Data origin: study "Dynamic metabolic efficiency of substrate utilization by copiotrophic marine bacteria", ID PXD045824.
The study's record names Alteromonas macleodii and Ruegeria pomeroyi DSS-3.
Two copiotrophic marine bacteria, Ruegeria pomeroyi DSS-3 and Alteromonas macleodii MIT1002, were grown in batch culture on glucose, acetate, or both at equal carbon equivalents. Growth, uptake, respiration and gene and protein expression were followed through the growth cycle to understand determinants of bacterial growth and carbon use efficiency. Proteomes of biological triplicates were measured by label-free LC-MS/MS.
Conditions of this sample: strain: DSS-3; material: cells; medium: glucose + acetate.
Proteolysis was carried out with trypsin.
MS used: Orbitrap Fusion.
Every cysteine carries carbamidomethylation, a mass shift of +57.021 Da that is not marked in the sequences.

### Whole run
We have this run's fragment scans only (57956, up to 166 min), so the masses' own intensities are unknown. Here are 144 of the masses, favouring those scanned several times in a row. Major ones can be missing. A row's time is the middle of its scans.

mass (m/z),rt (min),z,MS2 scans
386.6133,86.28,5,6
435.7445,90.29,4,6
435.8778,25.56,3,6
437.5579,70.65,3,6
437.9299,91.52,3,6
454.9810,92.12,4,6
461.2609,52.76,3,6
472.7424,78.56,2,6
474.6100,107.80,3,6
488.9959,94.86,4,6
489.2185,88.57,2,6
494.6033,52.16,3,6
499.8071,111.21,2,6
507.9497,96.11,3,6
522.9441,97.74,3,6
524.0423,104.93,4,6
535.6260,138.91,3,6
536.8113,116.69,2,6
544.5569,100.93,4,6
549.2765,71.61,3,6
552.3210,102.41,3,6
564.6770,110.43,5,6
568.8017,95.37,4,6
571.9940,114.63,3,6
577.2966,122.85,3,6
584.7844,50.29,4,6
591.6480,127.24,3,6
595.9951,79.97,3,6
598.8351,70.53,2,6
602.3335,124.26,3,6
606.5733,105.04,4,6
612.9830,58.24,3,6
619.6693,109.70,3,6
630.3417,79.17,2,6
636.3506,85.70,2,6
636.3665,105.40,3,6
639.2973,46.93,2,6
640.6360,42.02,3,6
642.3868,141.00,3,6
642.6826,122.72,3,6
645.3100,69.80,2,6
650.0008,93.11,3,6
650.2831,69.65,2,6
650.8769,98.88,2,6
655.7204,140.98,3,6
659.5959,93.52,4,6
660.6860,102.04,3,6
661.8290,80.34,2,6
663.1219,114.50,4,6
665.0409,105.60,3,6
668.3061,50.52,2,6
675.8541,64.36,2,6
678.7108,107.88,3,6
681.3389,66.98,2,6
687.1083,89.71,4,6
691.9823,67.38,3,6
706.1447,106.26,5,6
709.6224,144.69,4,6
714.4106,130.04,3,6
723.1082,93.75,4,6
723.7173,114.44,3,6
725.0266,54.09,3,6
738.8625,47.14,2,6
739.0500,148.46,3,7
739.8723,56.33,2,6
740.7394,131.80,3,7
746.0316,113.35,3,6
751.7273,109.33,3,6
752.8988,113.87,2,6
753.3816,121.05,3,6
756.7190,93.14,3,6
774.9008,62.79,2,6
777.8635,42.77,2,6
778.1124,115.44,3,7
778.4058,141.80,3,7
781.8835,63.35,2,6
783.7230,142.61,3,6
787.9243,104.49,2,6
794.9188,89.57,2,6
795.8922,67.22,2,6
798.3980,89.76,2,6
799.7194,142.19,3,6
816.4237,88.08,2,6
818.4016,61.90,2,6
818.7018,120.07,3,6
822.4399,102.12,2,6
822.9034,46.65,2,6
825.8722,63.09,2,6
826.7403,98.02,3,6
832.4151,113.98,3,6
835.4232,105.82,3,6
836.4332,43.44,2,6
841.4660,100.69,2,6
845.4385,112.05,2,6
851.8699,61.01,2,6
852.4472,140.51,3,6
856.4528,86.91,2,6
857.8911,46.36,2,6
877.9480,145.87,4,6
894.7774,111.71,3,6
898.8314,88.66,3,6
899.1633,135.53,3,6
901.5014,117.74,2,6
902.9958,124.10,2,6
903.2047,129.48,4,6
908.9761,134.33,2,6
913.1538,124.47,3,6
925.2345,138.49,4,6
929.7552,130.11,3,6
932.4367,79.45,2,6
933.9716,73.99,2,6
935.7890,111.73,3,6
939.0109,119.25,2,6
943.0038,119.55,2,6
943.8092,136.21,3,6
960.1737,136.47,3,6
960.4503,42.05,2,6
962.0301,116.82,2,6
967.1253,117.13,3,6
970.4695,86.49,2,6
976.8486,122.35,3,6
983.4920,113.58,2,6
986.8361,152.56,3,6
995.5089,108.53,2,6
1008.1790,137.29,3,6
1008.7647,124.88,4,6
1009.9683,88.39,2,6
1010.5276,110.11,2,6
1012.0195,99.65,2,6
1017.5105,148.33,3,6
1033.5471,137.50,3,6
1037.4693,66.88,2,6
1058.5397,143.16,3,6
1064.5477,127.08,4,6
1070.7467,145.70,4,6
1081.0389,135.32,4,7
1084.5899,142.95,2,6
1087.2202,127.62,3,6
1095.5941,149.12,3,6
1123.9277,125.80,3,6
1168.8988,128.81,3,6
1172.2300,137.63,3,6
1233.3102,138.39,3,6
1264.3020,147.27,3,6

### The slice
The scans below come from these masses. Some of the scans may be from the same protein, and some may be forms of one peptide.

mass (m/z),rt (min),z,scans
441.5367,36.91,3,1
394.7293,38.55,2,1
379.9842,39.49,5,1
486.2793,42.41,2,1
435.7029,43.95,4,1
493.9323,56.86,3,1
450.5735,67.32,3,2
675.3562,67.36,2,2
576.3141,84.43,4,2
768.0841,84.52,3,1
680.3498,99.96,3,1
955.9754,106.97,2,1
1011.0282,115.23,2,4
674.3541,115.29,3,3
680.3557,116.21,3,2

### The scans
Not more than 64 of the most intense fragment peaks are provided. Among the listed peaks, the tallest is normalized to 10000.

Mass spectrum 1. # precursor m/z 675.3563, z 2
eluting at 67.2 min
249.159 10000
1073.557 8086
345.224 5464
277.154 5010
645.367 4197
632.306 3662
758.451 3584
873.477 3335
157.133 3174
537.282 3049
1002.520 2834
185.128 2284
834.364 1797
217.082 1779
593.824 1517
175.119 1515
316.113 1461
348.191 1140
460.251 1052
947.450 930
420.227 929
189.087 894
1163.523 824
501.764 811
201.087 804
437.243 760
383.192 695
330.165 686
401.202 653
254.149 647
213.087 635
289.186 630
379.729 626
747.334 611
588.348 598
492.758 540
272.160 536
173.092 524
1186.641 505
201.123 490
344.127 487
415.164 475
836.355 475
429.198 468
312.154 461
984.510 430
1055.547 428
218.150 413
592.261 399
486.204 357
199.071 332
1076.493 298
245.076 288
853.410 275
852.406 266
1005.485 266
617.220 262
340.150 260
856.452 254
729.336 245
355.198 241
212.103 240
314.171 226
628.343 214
Candidates, best first:
1. YLAEDLGKDGIR (almost certain)
Source protein: Enoyl-[acyl-carrier-protein] reductase [NADH] (fabI-2, Q5LRI6)
Explained peaks:
- 173.092: internal-AE-CO
- 175.119: y1+
- 201.087: internal-AE
- 217.082: internal-ED-CO
- 245.076: internal-ED
- 249.159: a2+
- 277.154: b2+
- 314.171: internal-LAE
- 316.113: internal-AED
- 345.224: y3+
- 348.191: b3+
- 379.729: y7++
- 429.198: internal-LAED
- 437.243: y8++
- 460.251: y4+
- 492.758: y9-H2O++
- 501.764: y9++
- 537.282: y10++
- 588.348: y5+
- 592.261: b5+
- 593.824: y11++
- 628.343: y6-NH3+
- 645.367: y6+
- 758.451: y7+
- 856.452: y8-NH3+
- 873.477: y8+
- 984.510: y9-H2O+
- 1002.520: y9+
- 1005.485: b9+
- 1055.547: y10-H2O+
- 1073.557: y10+
- 1186.641: y11+
Looks chimeric with: ALSELSDPDMAAK (2+), giving b2+ 185.128, y2+ 218.150, b3+ 272.160, y3+ 289.186, b4+ 401.202, y4+ 420.227, y6+ 632.306, y7+ 747.334, y8+ 834.364, y9+ 947.450, y10+ 1076.493, y11+ 1163.523

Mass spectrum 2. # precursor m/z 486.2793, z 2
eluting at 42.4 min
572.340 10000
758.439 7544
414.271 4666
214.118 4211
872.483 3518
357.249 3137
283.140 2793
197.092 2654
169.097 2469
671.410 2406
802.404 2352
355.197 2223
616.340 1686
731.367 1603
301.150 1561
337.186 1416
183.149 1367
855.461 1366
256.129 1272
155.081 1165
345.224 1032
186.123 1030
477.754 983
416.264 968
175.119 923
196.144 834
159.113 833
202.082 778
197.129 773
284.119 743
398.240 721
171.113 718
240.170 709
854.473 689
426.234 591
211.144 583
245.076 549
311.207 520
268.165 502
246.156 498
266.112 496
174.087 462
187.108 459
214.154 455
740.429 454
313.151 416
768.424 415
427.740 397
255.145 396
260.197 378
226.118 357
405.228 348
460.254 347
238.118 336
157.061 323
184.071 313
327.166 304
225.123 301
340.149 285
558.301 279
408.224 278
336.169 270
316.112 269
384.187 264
Candidates, best first:
1. VNSVSAGPIK (almost certain)
Source protein: Enoyl-[acyl-carrier-protein] reductase [NADH] (fabI-2, Q5LRI6)
Explained peaks:
- 155.081: internal-GP
- 159.113: internal-SV-CO
- 169.097: internal-SV-H2O
- 174.087: internal-NS-CO
- 183.149: internal-PI-CO
- 184.071: internal-NS-H2O
- 186.123: a2+
- 187.108: internal-SV
- 197.092: b2-NH3+
- 202.082: internal-NS
- 211.144: internal-PI
- 214.118: b2+
- 226.118: internal-AGP
- 260.197: y2+
- 268.165: internal-GPI
- 283.140: b3-H2O+
- 301.150: b3+
- 313.151: internal-SAGP
- 357.249: y3+
- 414.271: y4+
- 427.740: y9-H2O++
- 572.340: y6+
- 671.410: y7+
- 740.429: y8-H2O+
- 758.439: y8+
- 854.473: y9-H2O+
- 855.461: y9-NH3+
- 872.483: y9+
Looks chimeric with: AVGEGVDVAR (2+), giving b2+ 171.113, y1+ 175.119, y2+ 246.156, y3+ 345.224, y4+ 460.254, y6+ 616.340, y8+ 802.404

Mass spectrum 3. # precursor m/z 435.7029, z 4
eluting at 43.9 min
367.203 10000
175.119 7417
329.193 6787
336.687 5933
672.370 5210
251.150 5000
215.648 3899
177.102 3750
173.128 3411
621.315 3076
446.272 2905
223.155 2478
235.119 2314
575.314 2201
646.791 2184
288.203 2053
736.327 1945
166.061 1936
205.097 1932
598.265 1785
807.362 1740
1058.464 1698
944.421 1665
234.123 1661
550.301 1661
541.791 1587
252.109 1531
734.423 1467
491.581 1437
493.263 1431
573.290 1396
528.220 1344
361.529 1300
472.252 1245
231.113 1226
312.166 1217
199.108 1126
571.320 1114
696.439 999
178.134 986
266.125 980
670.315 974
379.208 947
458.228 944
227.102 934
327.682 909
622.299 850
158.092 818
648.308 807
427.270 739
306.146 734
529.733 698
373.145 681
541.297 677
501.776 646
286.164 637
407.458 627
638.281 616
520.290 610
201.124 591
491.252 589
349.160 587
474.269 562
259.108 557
Candidates, best first:
1. AAGFTPHNHADYEPGR (almost certain)
Source protein: Glyoxalase family protein (SPO0313, Q5LXA3)
Explained peaks:
- 158.092: y1-NH3+
- 175.119: y1+
- 306.146: internal-GFT
- 312.166: y3-NH3+
- 329.193: y3+
- 349.160: internal-PHN
- 529.733: y9++
- 598.265: y10++
- 638.281: y11-NH3++
- 646.791: y11++
- 736.327: y6+
- 807.362: y7+
- 944.421: y8+
- 1058.464: y9+

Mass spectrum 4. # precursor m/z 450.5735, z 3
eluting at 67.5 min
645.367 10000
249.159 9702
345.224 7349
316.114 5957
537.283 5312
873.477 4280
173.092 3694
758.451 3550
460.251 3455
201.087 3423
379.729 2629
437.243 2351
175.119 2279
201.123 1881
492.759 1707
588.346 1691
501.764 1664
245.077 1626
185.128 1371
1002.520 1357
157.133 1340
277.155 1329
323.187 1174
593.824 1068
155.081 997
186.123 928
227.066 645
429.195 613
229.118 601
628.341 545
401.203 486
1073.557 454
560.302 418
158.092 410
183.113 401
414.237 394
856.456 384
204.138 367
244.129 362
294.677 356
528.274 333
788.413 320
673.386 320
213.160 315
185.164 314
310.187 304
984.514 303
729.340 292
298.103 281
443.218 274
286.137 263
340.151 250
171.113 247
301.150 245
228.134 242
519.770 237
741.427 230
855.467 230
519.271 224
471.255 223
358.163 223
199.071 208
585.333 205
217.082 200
Same neutral mass as scan 1, at another charge and at about the same time. The peaks in common include that scan's y7++, y8+, y8++, y9+, y9++, y10+, y10++ and y11++.
Candidates, best first:
1. YLAEDLGKDGIR (almost certain)
Source protein: Enoyl-[acyl-carrier-protein] reductase [NADH] (fabI-2, Q5LRI6)
Explained peaks:
- 157.133: internal-LA-CO
- 158.092: y1-NH3+
- 171.113: internal-LG
- 173.092: internal-AE-CO
- 175.119: y1+
- 185.128: internal-LA
- 186.123: internal-GK
- 201.087: internal-AE
- 201.123: internal-DL-CO
- 217.082: internal-ED-CO
- 227.066: internal-ED-H2O
- 229.118: internal-DL
- 244.129: internal-KD
- 245.077: internal-ED
- 249.159: a2+
- 277.155: b2+
- 286.137: internal-DLG
- 294.677: y5++
- 298.103: internal-AED-H2O
- 301.150: internal-GKD
- 316.114: internal-AED
- 323.187: y6++
- 340.151: internal-EDL-H2O
- 345.224: y3+
- 358.163: internal-EDL
- 379.729: y7++
- 414.237: internal-DLGK
- 429.195: internal-LAED
- 437.243: y8++
- 460.251: y4+
- 492.759: y9-H2O++
- 501.764: y9++
- 528.274: y10-H2O++
- 537.283: y10++
- 588.346: y5+
- 593.824: y11++
- 628.341: y6-NH3+
- 645.367: y6+
- 741.427: y7-NH3+
- 758.451: y7+
- 855.467: y8-H2O+
- 856.456: y8-NH3+
- 873.477: y8+
- 984.514: y9-H2O+
- 1002.520: y9+
- 1073.557: y10+

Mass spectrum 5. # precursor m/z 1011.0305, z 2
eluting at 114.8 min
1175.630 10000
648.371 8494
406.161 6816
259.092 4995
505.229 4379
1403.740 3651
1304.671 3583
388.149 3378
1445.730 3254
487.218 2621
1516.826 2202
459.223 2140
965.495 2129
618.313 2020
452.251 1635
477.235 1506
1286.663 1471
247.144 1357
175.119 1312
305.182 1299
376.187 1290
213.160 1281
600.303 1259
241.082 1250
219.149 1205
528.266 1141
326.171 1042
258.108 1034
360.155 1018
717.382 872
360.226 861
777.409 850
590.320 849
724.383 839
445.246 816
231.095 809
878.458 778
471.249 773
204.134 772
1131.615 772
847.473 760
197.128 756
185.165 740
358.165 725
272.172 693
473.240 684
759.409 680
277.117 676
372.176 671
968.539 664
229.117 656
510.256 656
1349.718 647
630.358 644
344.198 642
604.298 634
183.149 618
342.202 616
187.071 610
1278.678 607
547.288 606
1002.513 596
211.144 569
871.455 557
Candidates, best first:
1. EEFVIVEPISTEPVFTGK (almost certain)
Source protein: Lipoprotein, putative (SPO1096, Q5LUF8)
Explained peaks:
- 183.149: internal-PI-CO
- 185.165: internal-VI-CO
- 197.128: internal-PV
- 204.134: y2+
- 211.144: internal-PI
- 213.160: internal-VI
- 219.149: internal-FV-CO
- 229.117: internal-VE
- 231.095: a2+
- 241.082: b2-H2O+
- 247.144: internal-FV
- 259.092: b2+
- 277.117: internal-EF
- 305.182: y3+
- 326.171: internal-VEP
- 342.202: internal-IVE
- 344.198: internal-PVF
- 360.226: internal-FVI
- 376.187: internal-EFV
- 388.149: b3-H2O+
- 406.161: b3+
- 445.246: internal-PVFT
- 452.251: y4+
- 473.240: internal-EPVF
- 477.235: a4+
- 487.218: b4-H2O+
- 505.229: b4+
- 528.266: internal-PISTE
- 590.320: a5+
- 600.303: b5-H2O+
- 618.313: b5+
- 630.358: y6-H2O+
- 648.371: y6+
- 717.382: b6+
- 759.409: y7-H2O+
- 777.409: y7+
- 878.458: y8+
- 965.495: y9+
- 1002.513: p-NH3++
- 1175.630: y11+
- 1286.663: y12-H2O+
- 1304.671: y12+
- 1403.740: y13+
- 1516.826: y14+

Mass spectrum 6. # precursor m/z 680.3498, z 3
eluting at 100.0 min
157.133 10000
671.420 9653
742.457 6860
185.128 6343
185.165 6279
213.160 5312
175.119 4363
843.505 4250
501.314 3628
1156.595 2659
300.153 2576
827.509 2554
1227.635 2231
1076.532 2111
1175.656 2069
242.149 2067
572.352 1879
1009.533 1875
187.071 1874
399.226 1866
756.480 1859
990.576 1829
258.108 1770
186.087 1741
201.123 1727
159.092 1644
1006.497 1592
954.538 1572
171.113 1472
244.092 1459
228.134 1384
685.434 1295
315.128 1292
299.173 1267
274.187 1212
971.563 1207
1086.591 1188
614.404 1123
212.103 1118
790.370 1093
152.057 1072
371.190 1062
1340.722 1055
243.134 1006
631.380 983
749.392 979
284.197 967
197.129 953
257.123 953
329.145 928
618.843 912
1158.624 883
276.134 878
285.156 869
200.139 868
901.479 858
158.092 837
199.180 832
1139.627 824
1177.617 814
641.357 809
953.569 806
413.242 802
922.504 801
Candidates, best first:
1. ALADAGAELAFSYQGDALKK (highly likely)
Source protein: Enoyl-[acyl-carrier-protein] reductase [NADH] (fabI-2, Q5LRI6)
Explained peaks:
- 157.133: a2+
- 185.128: b2+
- 244.092: internal-DAG
- 258.108: internal-ADA
- 300.153: internal-LAD
- 315.128: internal-ADAG
- 329.145: internal-AGAE
- 371.190: b4+
- 631.380: y6+
- 922.504: y8+
- 1009.533: y9+
- 1156.595: y10+
- 1227.635: y11+
- 1340.722: y12+
Looks chimeric with: VLADLEGANADQTAGINIVR (3+), giving y1+ 175.119, b2+ 213.160, y2+ 274.187, b3+ 284.197, b4+ 399.226, y4+ 501.314, y6+ 671.420, y7+ 742.457, y8+ 843.505, y9+ 971.563, y10+ 1086.591

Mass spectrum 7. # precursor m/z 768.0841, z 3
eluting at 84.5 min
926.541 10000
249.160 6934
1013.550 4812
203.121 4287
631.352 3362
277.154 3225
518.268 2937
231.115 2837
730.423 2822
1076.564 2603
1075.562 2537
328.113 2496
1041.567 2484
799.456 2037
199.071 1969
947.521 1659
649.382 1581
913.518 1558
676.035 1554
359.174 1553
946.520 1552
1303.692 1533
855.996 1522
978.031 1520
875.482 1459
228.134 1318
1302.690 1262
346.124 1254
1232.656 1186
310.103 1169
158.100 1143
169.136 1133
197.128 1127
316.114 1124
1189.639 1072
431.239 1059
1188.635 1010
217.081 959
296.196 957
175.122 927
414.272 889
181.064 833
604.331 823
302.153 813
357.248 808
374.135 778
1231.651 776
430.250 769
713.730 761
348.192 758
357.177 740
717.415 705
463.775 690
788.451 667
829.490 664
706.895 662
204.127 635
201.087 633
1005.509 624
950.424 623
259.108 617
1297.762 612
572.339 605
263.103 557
Compared with scan 4, this peptide measures about 952.53 Da heavier. The peaks in common include that scan's b2+. Moved by the same mass, divided by the ion's charge: that scan's y3+ to 1297.762 (y13+ here), y6++ to 799.456 (y16++ here), y7++ to 855.996 (y17++ here), y8++ to 913.518 (y18++ here), y9++ to 978.031 (y19++ here).
Candidates, best first:
1. YLAEDLGKDGIRVNSVSAGPIK (highly likely)
Source protein: Enoyl-[acyl-carrier-protein] reductase [NADH] (fabI-2, Q5LRI6)
Explained peaks:
- 249.160: a2+
- 277.154: b2+
- 316.114: internal-AED
- 348.192: b3+
- 357.248: y3+
- 414.272: y4+
- 572.339: y6+
- 649.382: y13++
- 676.035: y20+++
- 706.895: y14++
- 713.730: y21+++
- 799.456: y16++
- 855.996: y17++
- 913.518: y18++
- 978.031: y19++
- 1013.550: y20++
- 1297.762: y13+
Looks chimeric with: MVAGVEASALNETLK (2+), giving b2+ 231.115, b3+ 302.153, b4+ 359.174, y5+ 604.331, y6+ 717.415, y7+ 788.451, y8+ 875.482, y9+ 946.520, y10+ 1075.562, y12+ 1231.651, y13+ 1302.690

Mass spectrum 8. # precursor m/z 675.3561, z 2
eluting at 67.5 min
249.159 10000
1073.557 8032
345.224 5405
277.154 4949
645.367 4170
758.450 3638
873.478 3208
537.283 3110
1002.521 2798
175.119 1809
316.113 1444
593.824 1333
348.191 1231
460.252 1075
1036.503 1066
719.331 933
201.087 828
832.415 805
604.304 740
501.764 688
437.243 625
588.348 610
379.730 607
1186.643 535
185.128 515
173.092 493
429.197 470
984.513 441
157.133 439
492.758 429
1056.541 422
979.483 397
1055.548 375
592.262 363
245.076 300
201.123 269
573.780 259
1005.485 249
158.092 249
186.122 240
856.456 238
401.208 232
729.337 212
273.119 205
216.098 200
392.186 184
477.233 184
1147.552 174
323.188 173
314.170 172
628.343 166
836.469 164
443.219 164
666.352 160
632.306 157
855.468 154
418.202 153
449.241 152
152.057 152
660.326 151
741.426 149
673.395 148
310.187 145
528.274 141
The same precursor as scan 1 and at about the same time. Shared peaks include that scan's y8+, y8++, y9+, y9++, y10+, y10++, y11+ and y11++.
Candidates, best first:
1. YLAEDLGKDGIR (almost certain)
Source protein: Enoyl-[acyl-carrier-protein] reductase [NADH] (fabI-2, Q5LRI6)
Explained peaks:
- 157.133: internal-LA-CO
- 158.092: y1-NH3+
- 173.092: internal-AE-CO
- 175.119: y1+
- 185.128: internal-LA
- 186.122: internal-GK
- 201.087: internal-AE
- 245.076: internal-ED
- 249.159: a2+
- 277.154: b2+
- 314.170: internal-LAE
- 316.113: internal-AED
- 323.188: y6++
- 345.224: y3+
- 348.191: b3+
- 379.730: y7++
- 429.197: internal-LAED
- 437.243: y8++
- 449.241: a4+
- 460.252: y4+
- 477.233: b4+
- 492.758: y9-H2O++
- 501.764: y9++
- 528.274: y10-H2O++
- 537.283: y10++
- 588.348: y5+
- 592.262: b5+
- 593.824: y11++
- 628.343: y6-NH3+
- 645.367: y6+
- 666.352: p-H2O++
- 741.426: y7-NH3+
- 758.450: y7+
- 855.468: y8-H2O+
- 856.456: y8-NH3+
- 873.478: y8+
- 984.513: y9-H2O+
- 1002.521: y9+
- 1005.485: b9+
- 1055.548: y10-H2O+
- 1056.541: y10-NH3+
- 1073.557: y10+
- 1186.643: y11+
Looks chimeric with: VSQGFIDSVQDR (2+), giving y3+ 418.202, y5+ 604.304, y6+ 719.331, y7+ 832.415, y8+ 979.483, y9+ 1036.503

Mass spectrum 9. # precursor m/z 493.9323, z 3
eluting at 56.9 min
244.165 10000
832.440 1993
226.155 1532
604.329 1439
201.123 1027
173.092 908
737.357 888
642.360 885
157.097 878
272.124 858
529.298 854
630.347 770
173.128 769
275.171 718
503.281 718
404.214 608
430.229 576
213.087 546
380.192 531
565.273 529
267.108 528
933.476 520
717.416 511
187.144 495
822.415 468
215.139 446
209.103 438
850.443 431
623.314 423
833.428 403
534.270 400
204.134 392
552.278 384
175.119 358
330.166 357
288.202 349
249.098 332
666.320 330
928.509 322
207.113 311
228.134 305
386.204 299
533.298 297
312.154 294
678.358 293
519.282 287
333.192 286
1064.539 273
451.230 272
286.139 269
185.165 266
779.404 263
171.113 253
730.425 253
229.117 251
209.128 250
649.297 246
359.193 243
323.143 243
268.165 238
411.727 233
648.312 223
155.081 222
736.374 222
Candidates, best first:
1. ATLEHANLTVADPK (almost certain)
Source protein: Glyoxalase family protein (SPO0313, Q5LXA3)
Explained peaks:
- 155.081: b2-H2O+
- 171.113: internal-VA
- 173.092: b2+
- 173.128: internal-TV-CO
- 187.144: internal-TL-CO
- 201.123: internal-TV
- 209.103: internal-HA
- 213.087: internal-DP
- 215.139: internal-TL
- 226.155: y2-H2O+
- 228.134: internal-NL
- 244.165: y2+
- 249.098: internal-EH-H2O
- 267.108: internal-EH
- 268.165: b3-H2O+
- 286.139: internal-VAD
- 323.143: internal-HAN
- 359.193: y3+
- 380.192: internal-LEH
- 430.229: y4+
- 451.230: internal-LEHA
- 529.298: y5+
- 534.270: b5-H2O+
- 552.278: b5+
- 623.314: b6+
- 630.347: y6+
- 737.357: b7+
- 850.443: b8+
- 928.509: y9+
- 933.476: b9-H2O+

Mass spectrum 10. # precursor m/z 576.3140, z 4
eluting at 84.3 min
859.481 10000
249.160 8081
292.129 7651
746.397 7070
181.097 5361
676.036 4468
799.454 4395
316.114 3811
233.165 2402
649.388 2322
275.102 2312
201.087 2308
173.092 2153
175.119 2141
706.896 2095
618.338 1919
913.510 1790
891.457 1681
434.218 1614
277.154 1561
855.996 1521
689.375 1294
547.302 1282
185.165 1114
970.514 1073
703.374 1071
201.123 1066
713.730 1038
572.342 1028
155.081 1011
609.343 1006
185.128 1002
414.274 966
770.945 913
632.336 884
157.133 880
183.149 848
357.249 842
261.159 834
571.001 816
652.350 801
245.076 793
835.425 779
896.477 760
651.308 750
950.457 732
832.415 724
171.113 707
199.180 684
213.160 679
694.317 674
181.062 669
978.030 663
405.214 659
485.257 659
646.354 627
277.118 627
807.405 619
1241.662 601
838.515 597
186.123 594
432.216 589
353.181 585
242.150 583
Same neutral mass as scan 7, in a different charge state and at about the same time. Shared peaks include that scan's y13++, y14++, y16++, y17++, y18++, y19++, y20+++ and y21+++.
Candidates, best first:
1. YLAEDLGKDGIRVNSVSAGPIK (almost certain)
Source protein: Enoyl-[acyl-carrier-protein] reductase [NADH] (fabI-2, Q5LRI6)
Explained peaks:
- 249.160: a2+
- 277.154: b2+
- 316.114: internal-AED
- 357.249: y3+
- 414.274: y4+
- 571.001: y17+++
- 572.342: y6+
- 609.343: y18+++
- 649.388: y13++
- 652.350: y19+++
- 676.036: y20+++
- 706.896: y14++
- 713.730: y21+++
- 770.945: y15++
- 799.454: y16++
- 855.996: y17++
- 913.510: y18++
- 978.030: y19++

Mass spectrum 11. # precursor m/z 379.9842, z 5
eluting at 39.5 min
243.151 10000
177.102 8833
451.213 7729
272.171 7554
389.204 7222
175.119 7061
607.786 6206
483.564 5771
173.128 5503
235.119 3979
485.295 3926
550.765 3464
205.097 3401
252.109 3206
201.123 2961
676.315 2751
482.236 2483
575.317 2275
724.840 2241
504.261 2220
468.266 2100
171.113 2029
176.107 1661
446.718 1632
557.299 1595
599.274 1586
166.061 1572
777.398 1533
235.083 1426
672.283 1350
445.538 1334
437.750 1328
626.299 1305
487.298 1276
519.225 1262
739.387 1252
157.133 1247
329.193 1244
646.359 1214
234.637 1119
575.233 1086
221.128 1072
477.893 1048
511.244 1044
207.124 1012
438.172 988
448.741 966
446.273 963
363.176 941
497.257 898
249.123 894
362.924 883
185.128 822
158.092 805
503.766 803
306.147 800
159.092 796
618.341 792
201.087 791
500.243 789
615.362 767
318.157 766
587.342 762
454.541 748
Against scan 3, the neutral mass is about 156.10 Da heavier. The peaks in common include that scan's y1+. Shifted by that mass, divided by the ion's charge: that scan's y3+ to 485.295 (y4+ here), y9++ to 607.786 (y10++ here), y10++ to 676.315 (y11++ here), y11++ to 724.840 (y12++ here).
Candidates, best first:
1. AAGFTPHNHADYEPGRR (almost certain)
Source protein: Glyoxalase family protein (SPO0313, Q5LXA3)
Explained peaks:
- 158.092: y1-NH3+
- 175.119: y1+
- 177.102: internal-GF-CO
- 205.097: internal-GF
- 207.124: internal-PH-CO
- 221.128: internal-FT-CO
- 234.637: y4-NH3++
- 235.119: internal-PH
- 243.151: y4++
- 249.123: internal-FT
- 252.109: internal-HN
- 306.147: internal-GFT
- 389.204: y6++
- 438.172: internal-NHAD
- 446.718: y7++
- 451.213: y11+++
- 468.266: y4-NH3+
- 482.236: y8++
- 483.564: y12+++
- 485.295: y4+
- 550.765: y9++
- 599.274: y10-NH3++
- 607.786: y10++
- 672.283: internal-PHNHAD
- 676.315: y11++
- 724.840: y12++
- 777.398: y6+

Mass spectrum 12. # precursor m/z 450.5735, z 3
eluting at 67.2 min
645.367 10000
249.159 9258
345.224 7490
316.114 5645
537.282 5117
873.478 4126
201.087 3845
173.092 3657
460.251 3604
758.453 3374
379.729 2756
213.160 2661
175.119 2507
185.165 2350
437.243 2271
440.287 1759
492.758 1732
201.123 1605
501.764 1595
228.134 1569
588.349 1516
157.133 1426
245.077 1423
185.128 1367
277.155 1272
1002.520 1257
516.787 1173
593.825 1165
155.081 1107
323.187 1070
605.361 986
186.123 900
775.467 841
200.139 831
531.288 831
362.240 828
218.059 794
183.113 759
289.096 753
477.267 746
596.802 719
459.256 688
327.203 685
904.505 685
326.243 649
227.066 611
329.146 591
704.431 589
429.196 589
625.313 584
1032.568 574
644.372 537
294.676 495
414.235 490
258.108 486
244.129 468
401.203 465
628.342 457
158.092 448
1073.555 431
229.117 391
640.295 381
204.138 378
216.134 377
The same precursor as scan 4 and at about the same time. Recurring here: that scan's y7++, y8+, y8++, y9+, y9++, y10+, y10++ and y11++.
Candidates, best first:
1. YLAEDLGKDGIR (almost certain)
Source protein: Enoyl-[acyl-carrier-protein] reductase [NADH] (fabI-2, Q5LRI6)
Explained peaks:
- 157.133: internal-LA-CO
- 158.092: y1-NH3+
- 173.092: internal-AE-CO
- 175.119: y1+
- 185.128: internal-LA
- 186.123: internal-GK
- 201.087: internal-AE
- 201.123: internal-DL-CO
- 216.134: internal-KD-CO
- 227.066: internal-ED-H2O
- 229.117: internal-DL
- 244.129: internal-KD
- 245.077: internal-ED
- 249.159: a2+
- 277.155: b2+
- 294.676: y5++
- 316.114: internal-AED
- 323.187: y6++
- 345.224: y3+
- 379.729: y7++
- 414.235: internal-DLGK
- 429.196: internal-LAED
- 437.243: y8++
- 460.251: y4+
- 492.758: y9-H2O++
- 501.764: y9++
- 537.282: y10++
- 588.349: y5+
- 593.825: y11++
- 628.342: y6-NH3+
- 645.367: y6+
- 758.453: y7+
- 873.478: y8+
- 1002.520: y9+
- 1073.555: y10+
Looks chimeric with: IVLNIGCGAEAVKDSKK (4+), giving b2+ 213.160, b3+ 326.243, y3+ 362.240, b4+ 440.287, y4+ 477.267, y5+ 605.361, y6+ 704.431, y7+ 775.467, y8+ 904.505, y10+ 1032.568

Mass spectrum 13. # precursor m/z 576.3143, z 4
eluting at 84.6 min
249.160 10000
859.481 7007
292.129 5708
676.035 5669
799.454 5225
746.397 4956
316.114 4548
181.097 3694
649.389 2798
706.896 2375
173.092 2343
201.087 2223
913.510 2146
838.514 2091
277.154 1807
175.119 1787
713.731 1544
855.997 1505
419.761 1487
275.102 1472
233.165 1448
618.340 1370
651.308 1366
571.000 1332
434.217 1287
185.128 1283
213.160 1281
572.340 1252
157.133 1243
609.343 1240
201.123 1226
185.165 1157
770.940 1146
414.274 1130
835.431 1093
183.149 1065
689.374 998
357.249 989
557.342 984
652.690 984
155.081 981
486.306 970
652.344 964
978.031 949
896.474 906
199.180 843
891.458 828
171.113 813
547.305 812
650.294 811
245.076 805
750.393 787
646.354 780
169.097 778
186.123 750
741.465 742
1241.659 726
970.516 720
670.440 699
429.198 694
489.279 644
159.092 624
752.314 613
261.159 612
Same precursor as scan 10 and at about the same time. The peaks in common include that scan's y16++, y17++, y17+++, y18++, y18+++, y19++, y20+++ and y21+++.
Candidates, best first:
1. YLAEDLGKDGIRVNSVSAGPIK (almost certain)
Source protein: Enoyl-[acyl-carrier-protein] reductase [NADH] (fabI-2, Q5LRI6)
Explained peaks:
- 249.160: a2+
- 277.154: b2+
- 316.114: internal-AED
- 357.249: y3+
- 414.274: y4+
- 429.198: internal-LAED
- 571.000: y17+++
- 572.340: y6+
- 609.343: y18+++
- 649.389: y13++
- 676.035: y20+++
- 706.896: y14++
- 713.731: y21+++
- 770.940: y15++
- 799.454: y16++
- 855.997: y17++
- 913.510: y18++
- 978.031: y19++

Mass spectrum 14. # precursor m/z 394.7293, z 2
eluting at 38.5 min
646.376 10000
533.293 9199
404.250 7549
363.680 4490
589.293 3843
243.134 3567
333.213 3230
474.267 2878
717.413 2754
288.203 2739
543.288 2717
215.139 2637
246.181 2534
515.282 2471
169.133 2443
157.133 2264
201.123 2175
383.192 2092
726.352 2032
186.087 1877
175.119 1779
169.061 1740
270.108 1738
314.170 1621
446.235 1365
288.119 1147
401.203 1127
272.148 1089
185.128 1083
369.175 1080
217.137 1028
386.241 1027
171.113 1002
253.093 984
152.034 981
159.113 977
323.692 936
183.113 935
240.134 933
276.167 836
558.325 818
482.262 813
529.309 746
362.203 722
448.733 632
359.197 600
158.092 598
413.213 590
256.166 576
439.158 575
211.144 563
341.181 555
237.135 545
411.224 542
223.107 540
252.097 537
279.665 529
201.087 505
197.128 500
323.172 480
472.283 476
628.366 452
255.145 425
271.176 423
Candidates, best first:
1. AALEASVK (almost certain)
Source protein: Enoyl-[acyl-carrier-protein] reductase [NADH] (fabI-2, Q5LRI6)
Explained peaks:
- 246.181: y2+
- 256.166: b3+
- 270.108: internal-EAS-H2O
- 288.119: internal-EAS
- 314.170: internal-ALE
- 323.692: y6++
- 333.213: y3+
- 386.241: y4-H2O+
- 401.203: internal-LEAS
- 404.250: y4+
- 515.282: y5-H2O+
- 533.293: y5+
- 628.366: y6-H2O+
- 646.376: y6+
- 717.413: y7+

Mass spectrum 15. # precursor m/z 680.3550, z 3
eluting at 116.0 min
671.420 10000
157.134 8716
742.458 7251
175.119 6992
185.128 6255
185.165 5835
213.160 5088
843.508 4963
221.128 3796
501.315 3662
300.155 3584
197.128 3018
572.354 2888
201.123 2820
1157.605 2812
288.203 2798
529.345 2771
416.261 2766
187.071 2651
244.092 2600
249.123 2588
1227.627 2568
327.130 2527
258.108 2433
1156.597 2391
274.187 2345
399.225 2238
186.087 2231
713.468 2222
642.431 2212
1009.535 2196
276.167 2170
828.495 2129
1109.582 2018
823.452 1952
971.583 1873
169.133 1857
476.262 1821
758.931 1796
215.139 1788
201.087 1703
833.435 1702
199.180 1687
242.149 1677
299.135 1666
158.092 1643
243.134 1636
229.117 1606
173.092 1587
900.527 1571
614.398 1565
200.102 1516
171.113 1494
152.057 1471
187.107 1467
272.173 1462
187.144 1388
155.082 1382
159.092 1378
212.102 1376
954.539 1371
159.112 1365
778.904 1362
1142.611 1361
The same precursor as scan 6, but 16 min later. The peaks in common include that scan's b2+, y9+, y10+ and y11+.
Candidates, best first:
1. ALADAGAELAFSYQGDALKK (about even)
2. AINDEMKIACAHALAALAR (less likely)
Source protein: Enoyl-[acyl-carrier-protein] reductase [NADH] (fabI-2, Q5LRI6), if the peptide is right
Explained peaks, assuming the first:
- 157.134: a2+
- 185.128: b2+
- 1009.535: y9+
- 1156.597: y10+
- 1157.605: y10+ iso1
- 1227.627: y11+

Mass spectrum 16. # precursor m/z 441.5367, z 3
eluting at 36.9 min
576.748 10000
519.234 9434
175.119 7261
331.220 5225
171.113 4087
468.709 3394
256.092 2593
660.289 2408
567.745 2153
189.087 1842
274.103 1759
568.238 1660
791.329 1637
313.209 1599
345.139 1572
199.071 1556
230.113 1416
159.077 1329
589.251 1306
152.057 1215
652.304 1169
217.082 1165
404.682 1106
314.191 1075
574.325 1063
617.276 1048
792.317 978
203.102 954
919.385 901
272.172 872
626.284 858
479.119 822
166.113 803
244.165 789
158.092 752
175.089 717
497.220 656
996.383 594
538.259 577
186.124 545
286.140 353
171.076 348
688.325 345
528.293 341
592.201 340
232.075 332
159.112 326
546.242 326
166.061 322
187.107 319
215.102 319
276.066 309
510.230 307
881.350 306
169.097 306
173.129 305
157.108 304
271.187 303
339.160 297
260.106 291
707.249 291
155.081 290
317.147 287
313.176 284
Candidates, best first:
1. AVDTGAMACDRR (almost certain)
Source protein: Alkylphosphonate utilization protein PhnI (phnI, Q5LW72)
Explained peaks:
- 157.108: y1-H2O+
- 158.092: y1-NH3+
- 159.077: internal-TG
- 166.113: y2++
- 171.113: b2+
- 175.119: y1+
- 187.107: internal-VD-CO
- 189.087: internal-DT-CO
- 199.071: internal-DT-H2O
- 215.102: internal-VD
- 217.082: internal-DT
- 230.113: internal-TGA
- 232.075: internal-AC
- 256.092: internal-DTG-H2O
- 260.106: internal-GAM
- 274.103: internal-DTG
- 276.066: internal-CD
- 286.140: b3+
- 313.209: y2-H2O+
- 314.191: y2-NH3+
- 331.220: y2+
- 339.160: y5++
- 345.139: internal-DTGA
- 404.682: y6++
- 468.709: y8++
- 510.230: y9-H2O++
- 519.234: y9++
- 567.745: y10-H2O++
- 568.238: y10-NH3++
- 576.748: y10++
- 589.251: y4-NH3+
- 617.276: y11-H2O++
- 626.284: y11++
- 660.289: y5-NH3+
- 791.329: y6-NH3+
- 919.385: y8-NH3+

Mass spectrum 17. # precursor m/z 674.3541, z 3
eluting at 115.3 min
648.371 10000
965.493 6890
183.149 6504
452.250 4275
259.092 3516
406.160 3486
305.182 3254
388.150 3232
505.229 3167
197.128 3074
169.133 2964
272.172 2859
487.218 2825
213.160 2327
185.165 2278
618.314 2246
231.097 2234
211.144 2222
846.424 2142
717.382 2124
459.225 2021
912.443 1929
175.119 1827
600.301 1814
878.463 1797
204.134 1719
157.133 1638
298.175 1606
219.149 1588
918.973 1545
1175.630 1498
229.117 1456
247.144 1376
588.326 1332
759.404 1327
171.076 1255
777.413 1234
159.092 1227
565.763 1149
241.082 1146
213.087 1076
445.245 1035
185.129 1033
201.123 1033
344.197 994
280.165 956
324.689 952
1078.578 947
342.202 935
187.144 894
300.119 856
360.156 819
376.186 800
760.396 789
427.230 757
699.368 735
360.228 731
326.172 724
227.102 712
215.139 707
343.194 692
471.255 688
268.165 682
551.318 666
The same neutral mass as scan 5, at another charge and at about the same time. Shared peaks include that scan's y2+, y3+, y4+, y6+, y7+, y8+, y9+ and y11+.
Candidates, best first:
1. EEFVIVEPISTEPVFTGK (almost certain)
Source protein: Lipoprotein, putative (SPO1096, Q5LUF8)
Explained peaks:
- 169.133: internal-PV-CO
- 183.149: internal-PI-CO
- 185.165: internal-VI-CO
- 197.128: internal-PV
- 201.123: internal-IS
- 204.134: y2+
- 211.144: internal-PI
- 213.160: internal-VI
- 219.149: internal-FV-CO
- 227.102: internal-EP
- 229.117: internal-VE
- 231.097: a2+
- 241.082: b2-H2O+
- 247.144: internal-FV
- 259.092: b2+
- 280.165: internal-PIS-H2O
- 298.175: internal-PIS
- 305.182: y3+
- 324.689: y6++
- 326.172: internal-VEP
- 342.202: internal-IVE
- 344.197: internal-PVF
- 360.228: internal-FVI
- 376.186: internal-EFV
- 388.150: b3-H2O+
- 406.160: b3+
- 445.245: internal-PVFT
- 452.250: y4+
- 487.218: b4-H2O+
- 505.229: b4+
- 551.318: y5+
- 588.326: y16+++
- 600.301: b5-H2O+
- 618.314: b5+
- 648.371: y6+
- 699.368: b6-H2O+
- 717.382: b6+
- 759.404: y7-H2O+
- 777.413: y7+
- 846.424: b7+
- 878.463: y8+
- 965.493: y9+
- 1078.578: y10+
- 1175.630: y11+

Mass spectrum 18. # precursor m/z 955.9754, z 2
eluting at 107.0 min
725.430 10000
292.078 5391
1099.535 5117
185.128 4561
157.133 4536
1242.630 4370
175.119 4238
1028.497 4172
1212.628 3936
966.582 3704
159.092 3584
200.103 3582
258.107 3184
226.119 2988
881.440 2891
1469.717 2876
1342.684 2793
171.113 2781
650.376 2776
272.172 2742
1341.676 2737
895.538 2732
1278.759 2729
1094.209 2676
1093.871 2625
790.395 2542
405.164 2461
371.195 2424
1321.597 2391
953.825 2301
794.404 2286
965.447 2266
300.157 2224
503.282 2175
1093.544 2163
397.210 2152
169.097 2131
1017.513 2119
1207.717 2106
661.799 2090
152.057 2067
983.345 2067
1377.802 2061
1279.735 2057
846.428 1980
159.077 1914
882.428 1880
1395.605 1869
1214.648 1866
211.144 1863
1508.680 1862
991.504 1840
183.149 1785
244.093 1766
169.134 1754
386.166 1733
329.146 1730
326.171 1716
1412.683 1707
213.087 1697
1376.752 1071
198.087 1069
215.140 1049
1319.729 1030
Compared with scan 6, the neutral mass is about 128.09 Da lighter. Shared peaks include scan 6's b2+ and b4+. Shifted by that mass: scan 6's y6+ to 503.282 (y5+ here), y8+ to 794.404 (y7+ here), y9+ to 881.440 (y8+ here), y10+ to 1028.497 (y9+ here), y11+ to 1099.535 (y10+ here).
Candidates, best first:
1. ALADAGAELAFSYQGDALK (almost certain)
Source protein: Enoyl-[acyl-carrier-protein] reductase [NADH] (fabI-2, Q5LRI6)
Explained peaks:
- 157.133: a2+
- 185.128: b2+
- 200.103: internal-AGA
- 244.093: internal-DAG
- 258.107: internal-ADA
- 300.157: internal-LAD
- 329.146: internal-AGAE
- 371.195: b4+
- 503.282: y5+
- 794.404: y7+
- 881.440: y8+
- 1028.497: y9+
- 1099.535: y10+
- 1212.628: y11+
- 1341.676: y12+
- 1342.684: y12+ iso1
- 1412.683: y13+
- 1469.717: y14+

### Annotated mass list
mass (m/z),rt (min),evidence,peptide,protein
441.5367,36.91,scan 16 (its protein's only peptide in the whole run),AVDTGAMACDRR,phnI (rests on one peptide)
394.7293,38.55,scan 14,AALEASVK,fabI-2
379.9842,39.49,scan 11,AAGFTPHNHADYEPGRR,Glyoxalase family protein (Q5LXA3)
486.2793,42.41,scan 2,VNSVSAGPIK,fabI-2
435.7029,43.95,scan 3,AAGFTPHNHADYEPGR,Glyoxalase family protein (Q5LXA3)
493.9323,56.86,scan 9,ATLEHANLTVADPK,Glyoxalase family protein (Q5LXA3)
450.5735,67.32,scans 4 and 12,YLAEDLGKDGIR,fabI-2
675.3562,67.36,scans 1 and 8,YLAEDLGKDGIR,fabI-2
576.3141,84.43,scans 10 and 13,YLAEDLGKDGIRVNSVSAGPIK,fabI-2
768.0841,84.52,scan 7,YLAEDLGKDGIRVNSVSAGPIK,fabI-2
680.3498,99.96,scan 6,ALADAGAELAFSYQGDALKK,fabI-2
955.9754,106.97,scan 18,ALADAGAELAFSYQGDALK,fabI-2
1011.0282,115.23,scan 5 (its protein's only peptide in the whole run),EEFVIVEPISTEPVFTGK,"Lipoprotein, putative (Q5LUF8) (rests on one peptide)"
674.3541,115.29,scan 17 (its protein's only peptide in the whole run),EEFVIVEPISTEPVFTGK,"Lipoprotein, putative (Q5LUF8) (rests on one peptide)"
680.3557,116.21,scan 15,ALADAGAELAFSYQGDALKK (uncertain),"fabI-2, if the peptide is right"

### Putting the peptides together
- Scans 1, 2, 4, 6, 7, 8, 10, 12, 13, 14 and 18: 6 peptides of Enoyl-[acyl-carrier-protein] reductase [NADH] (fabI-2, Q5LRI6). These scans cover residues 29-48 and 165-194 of its 268 residues. Scan 15 may belong here too.
- Scans 3, 9 and 11: 3 peptides of Glyoxalase family protein (SPO0313, Q5LXA3). These scans cover residues 3-16 and 93-109 of its 126 residues.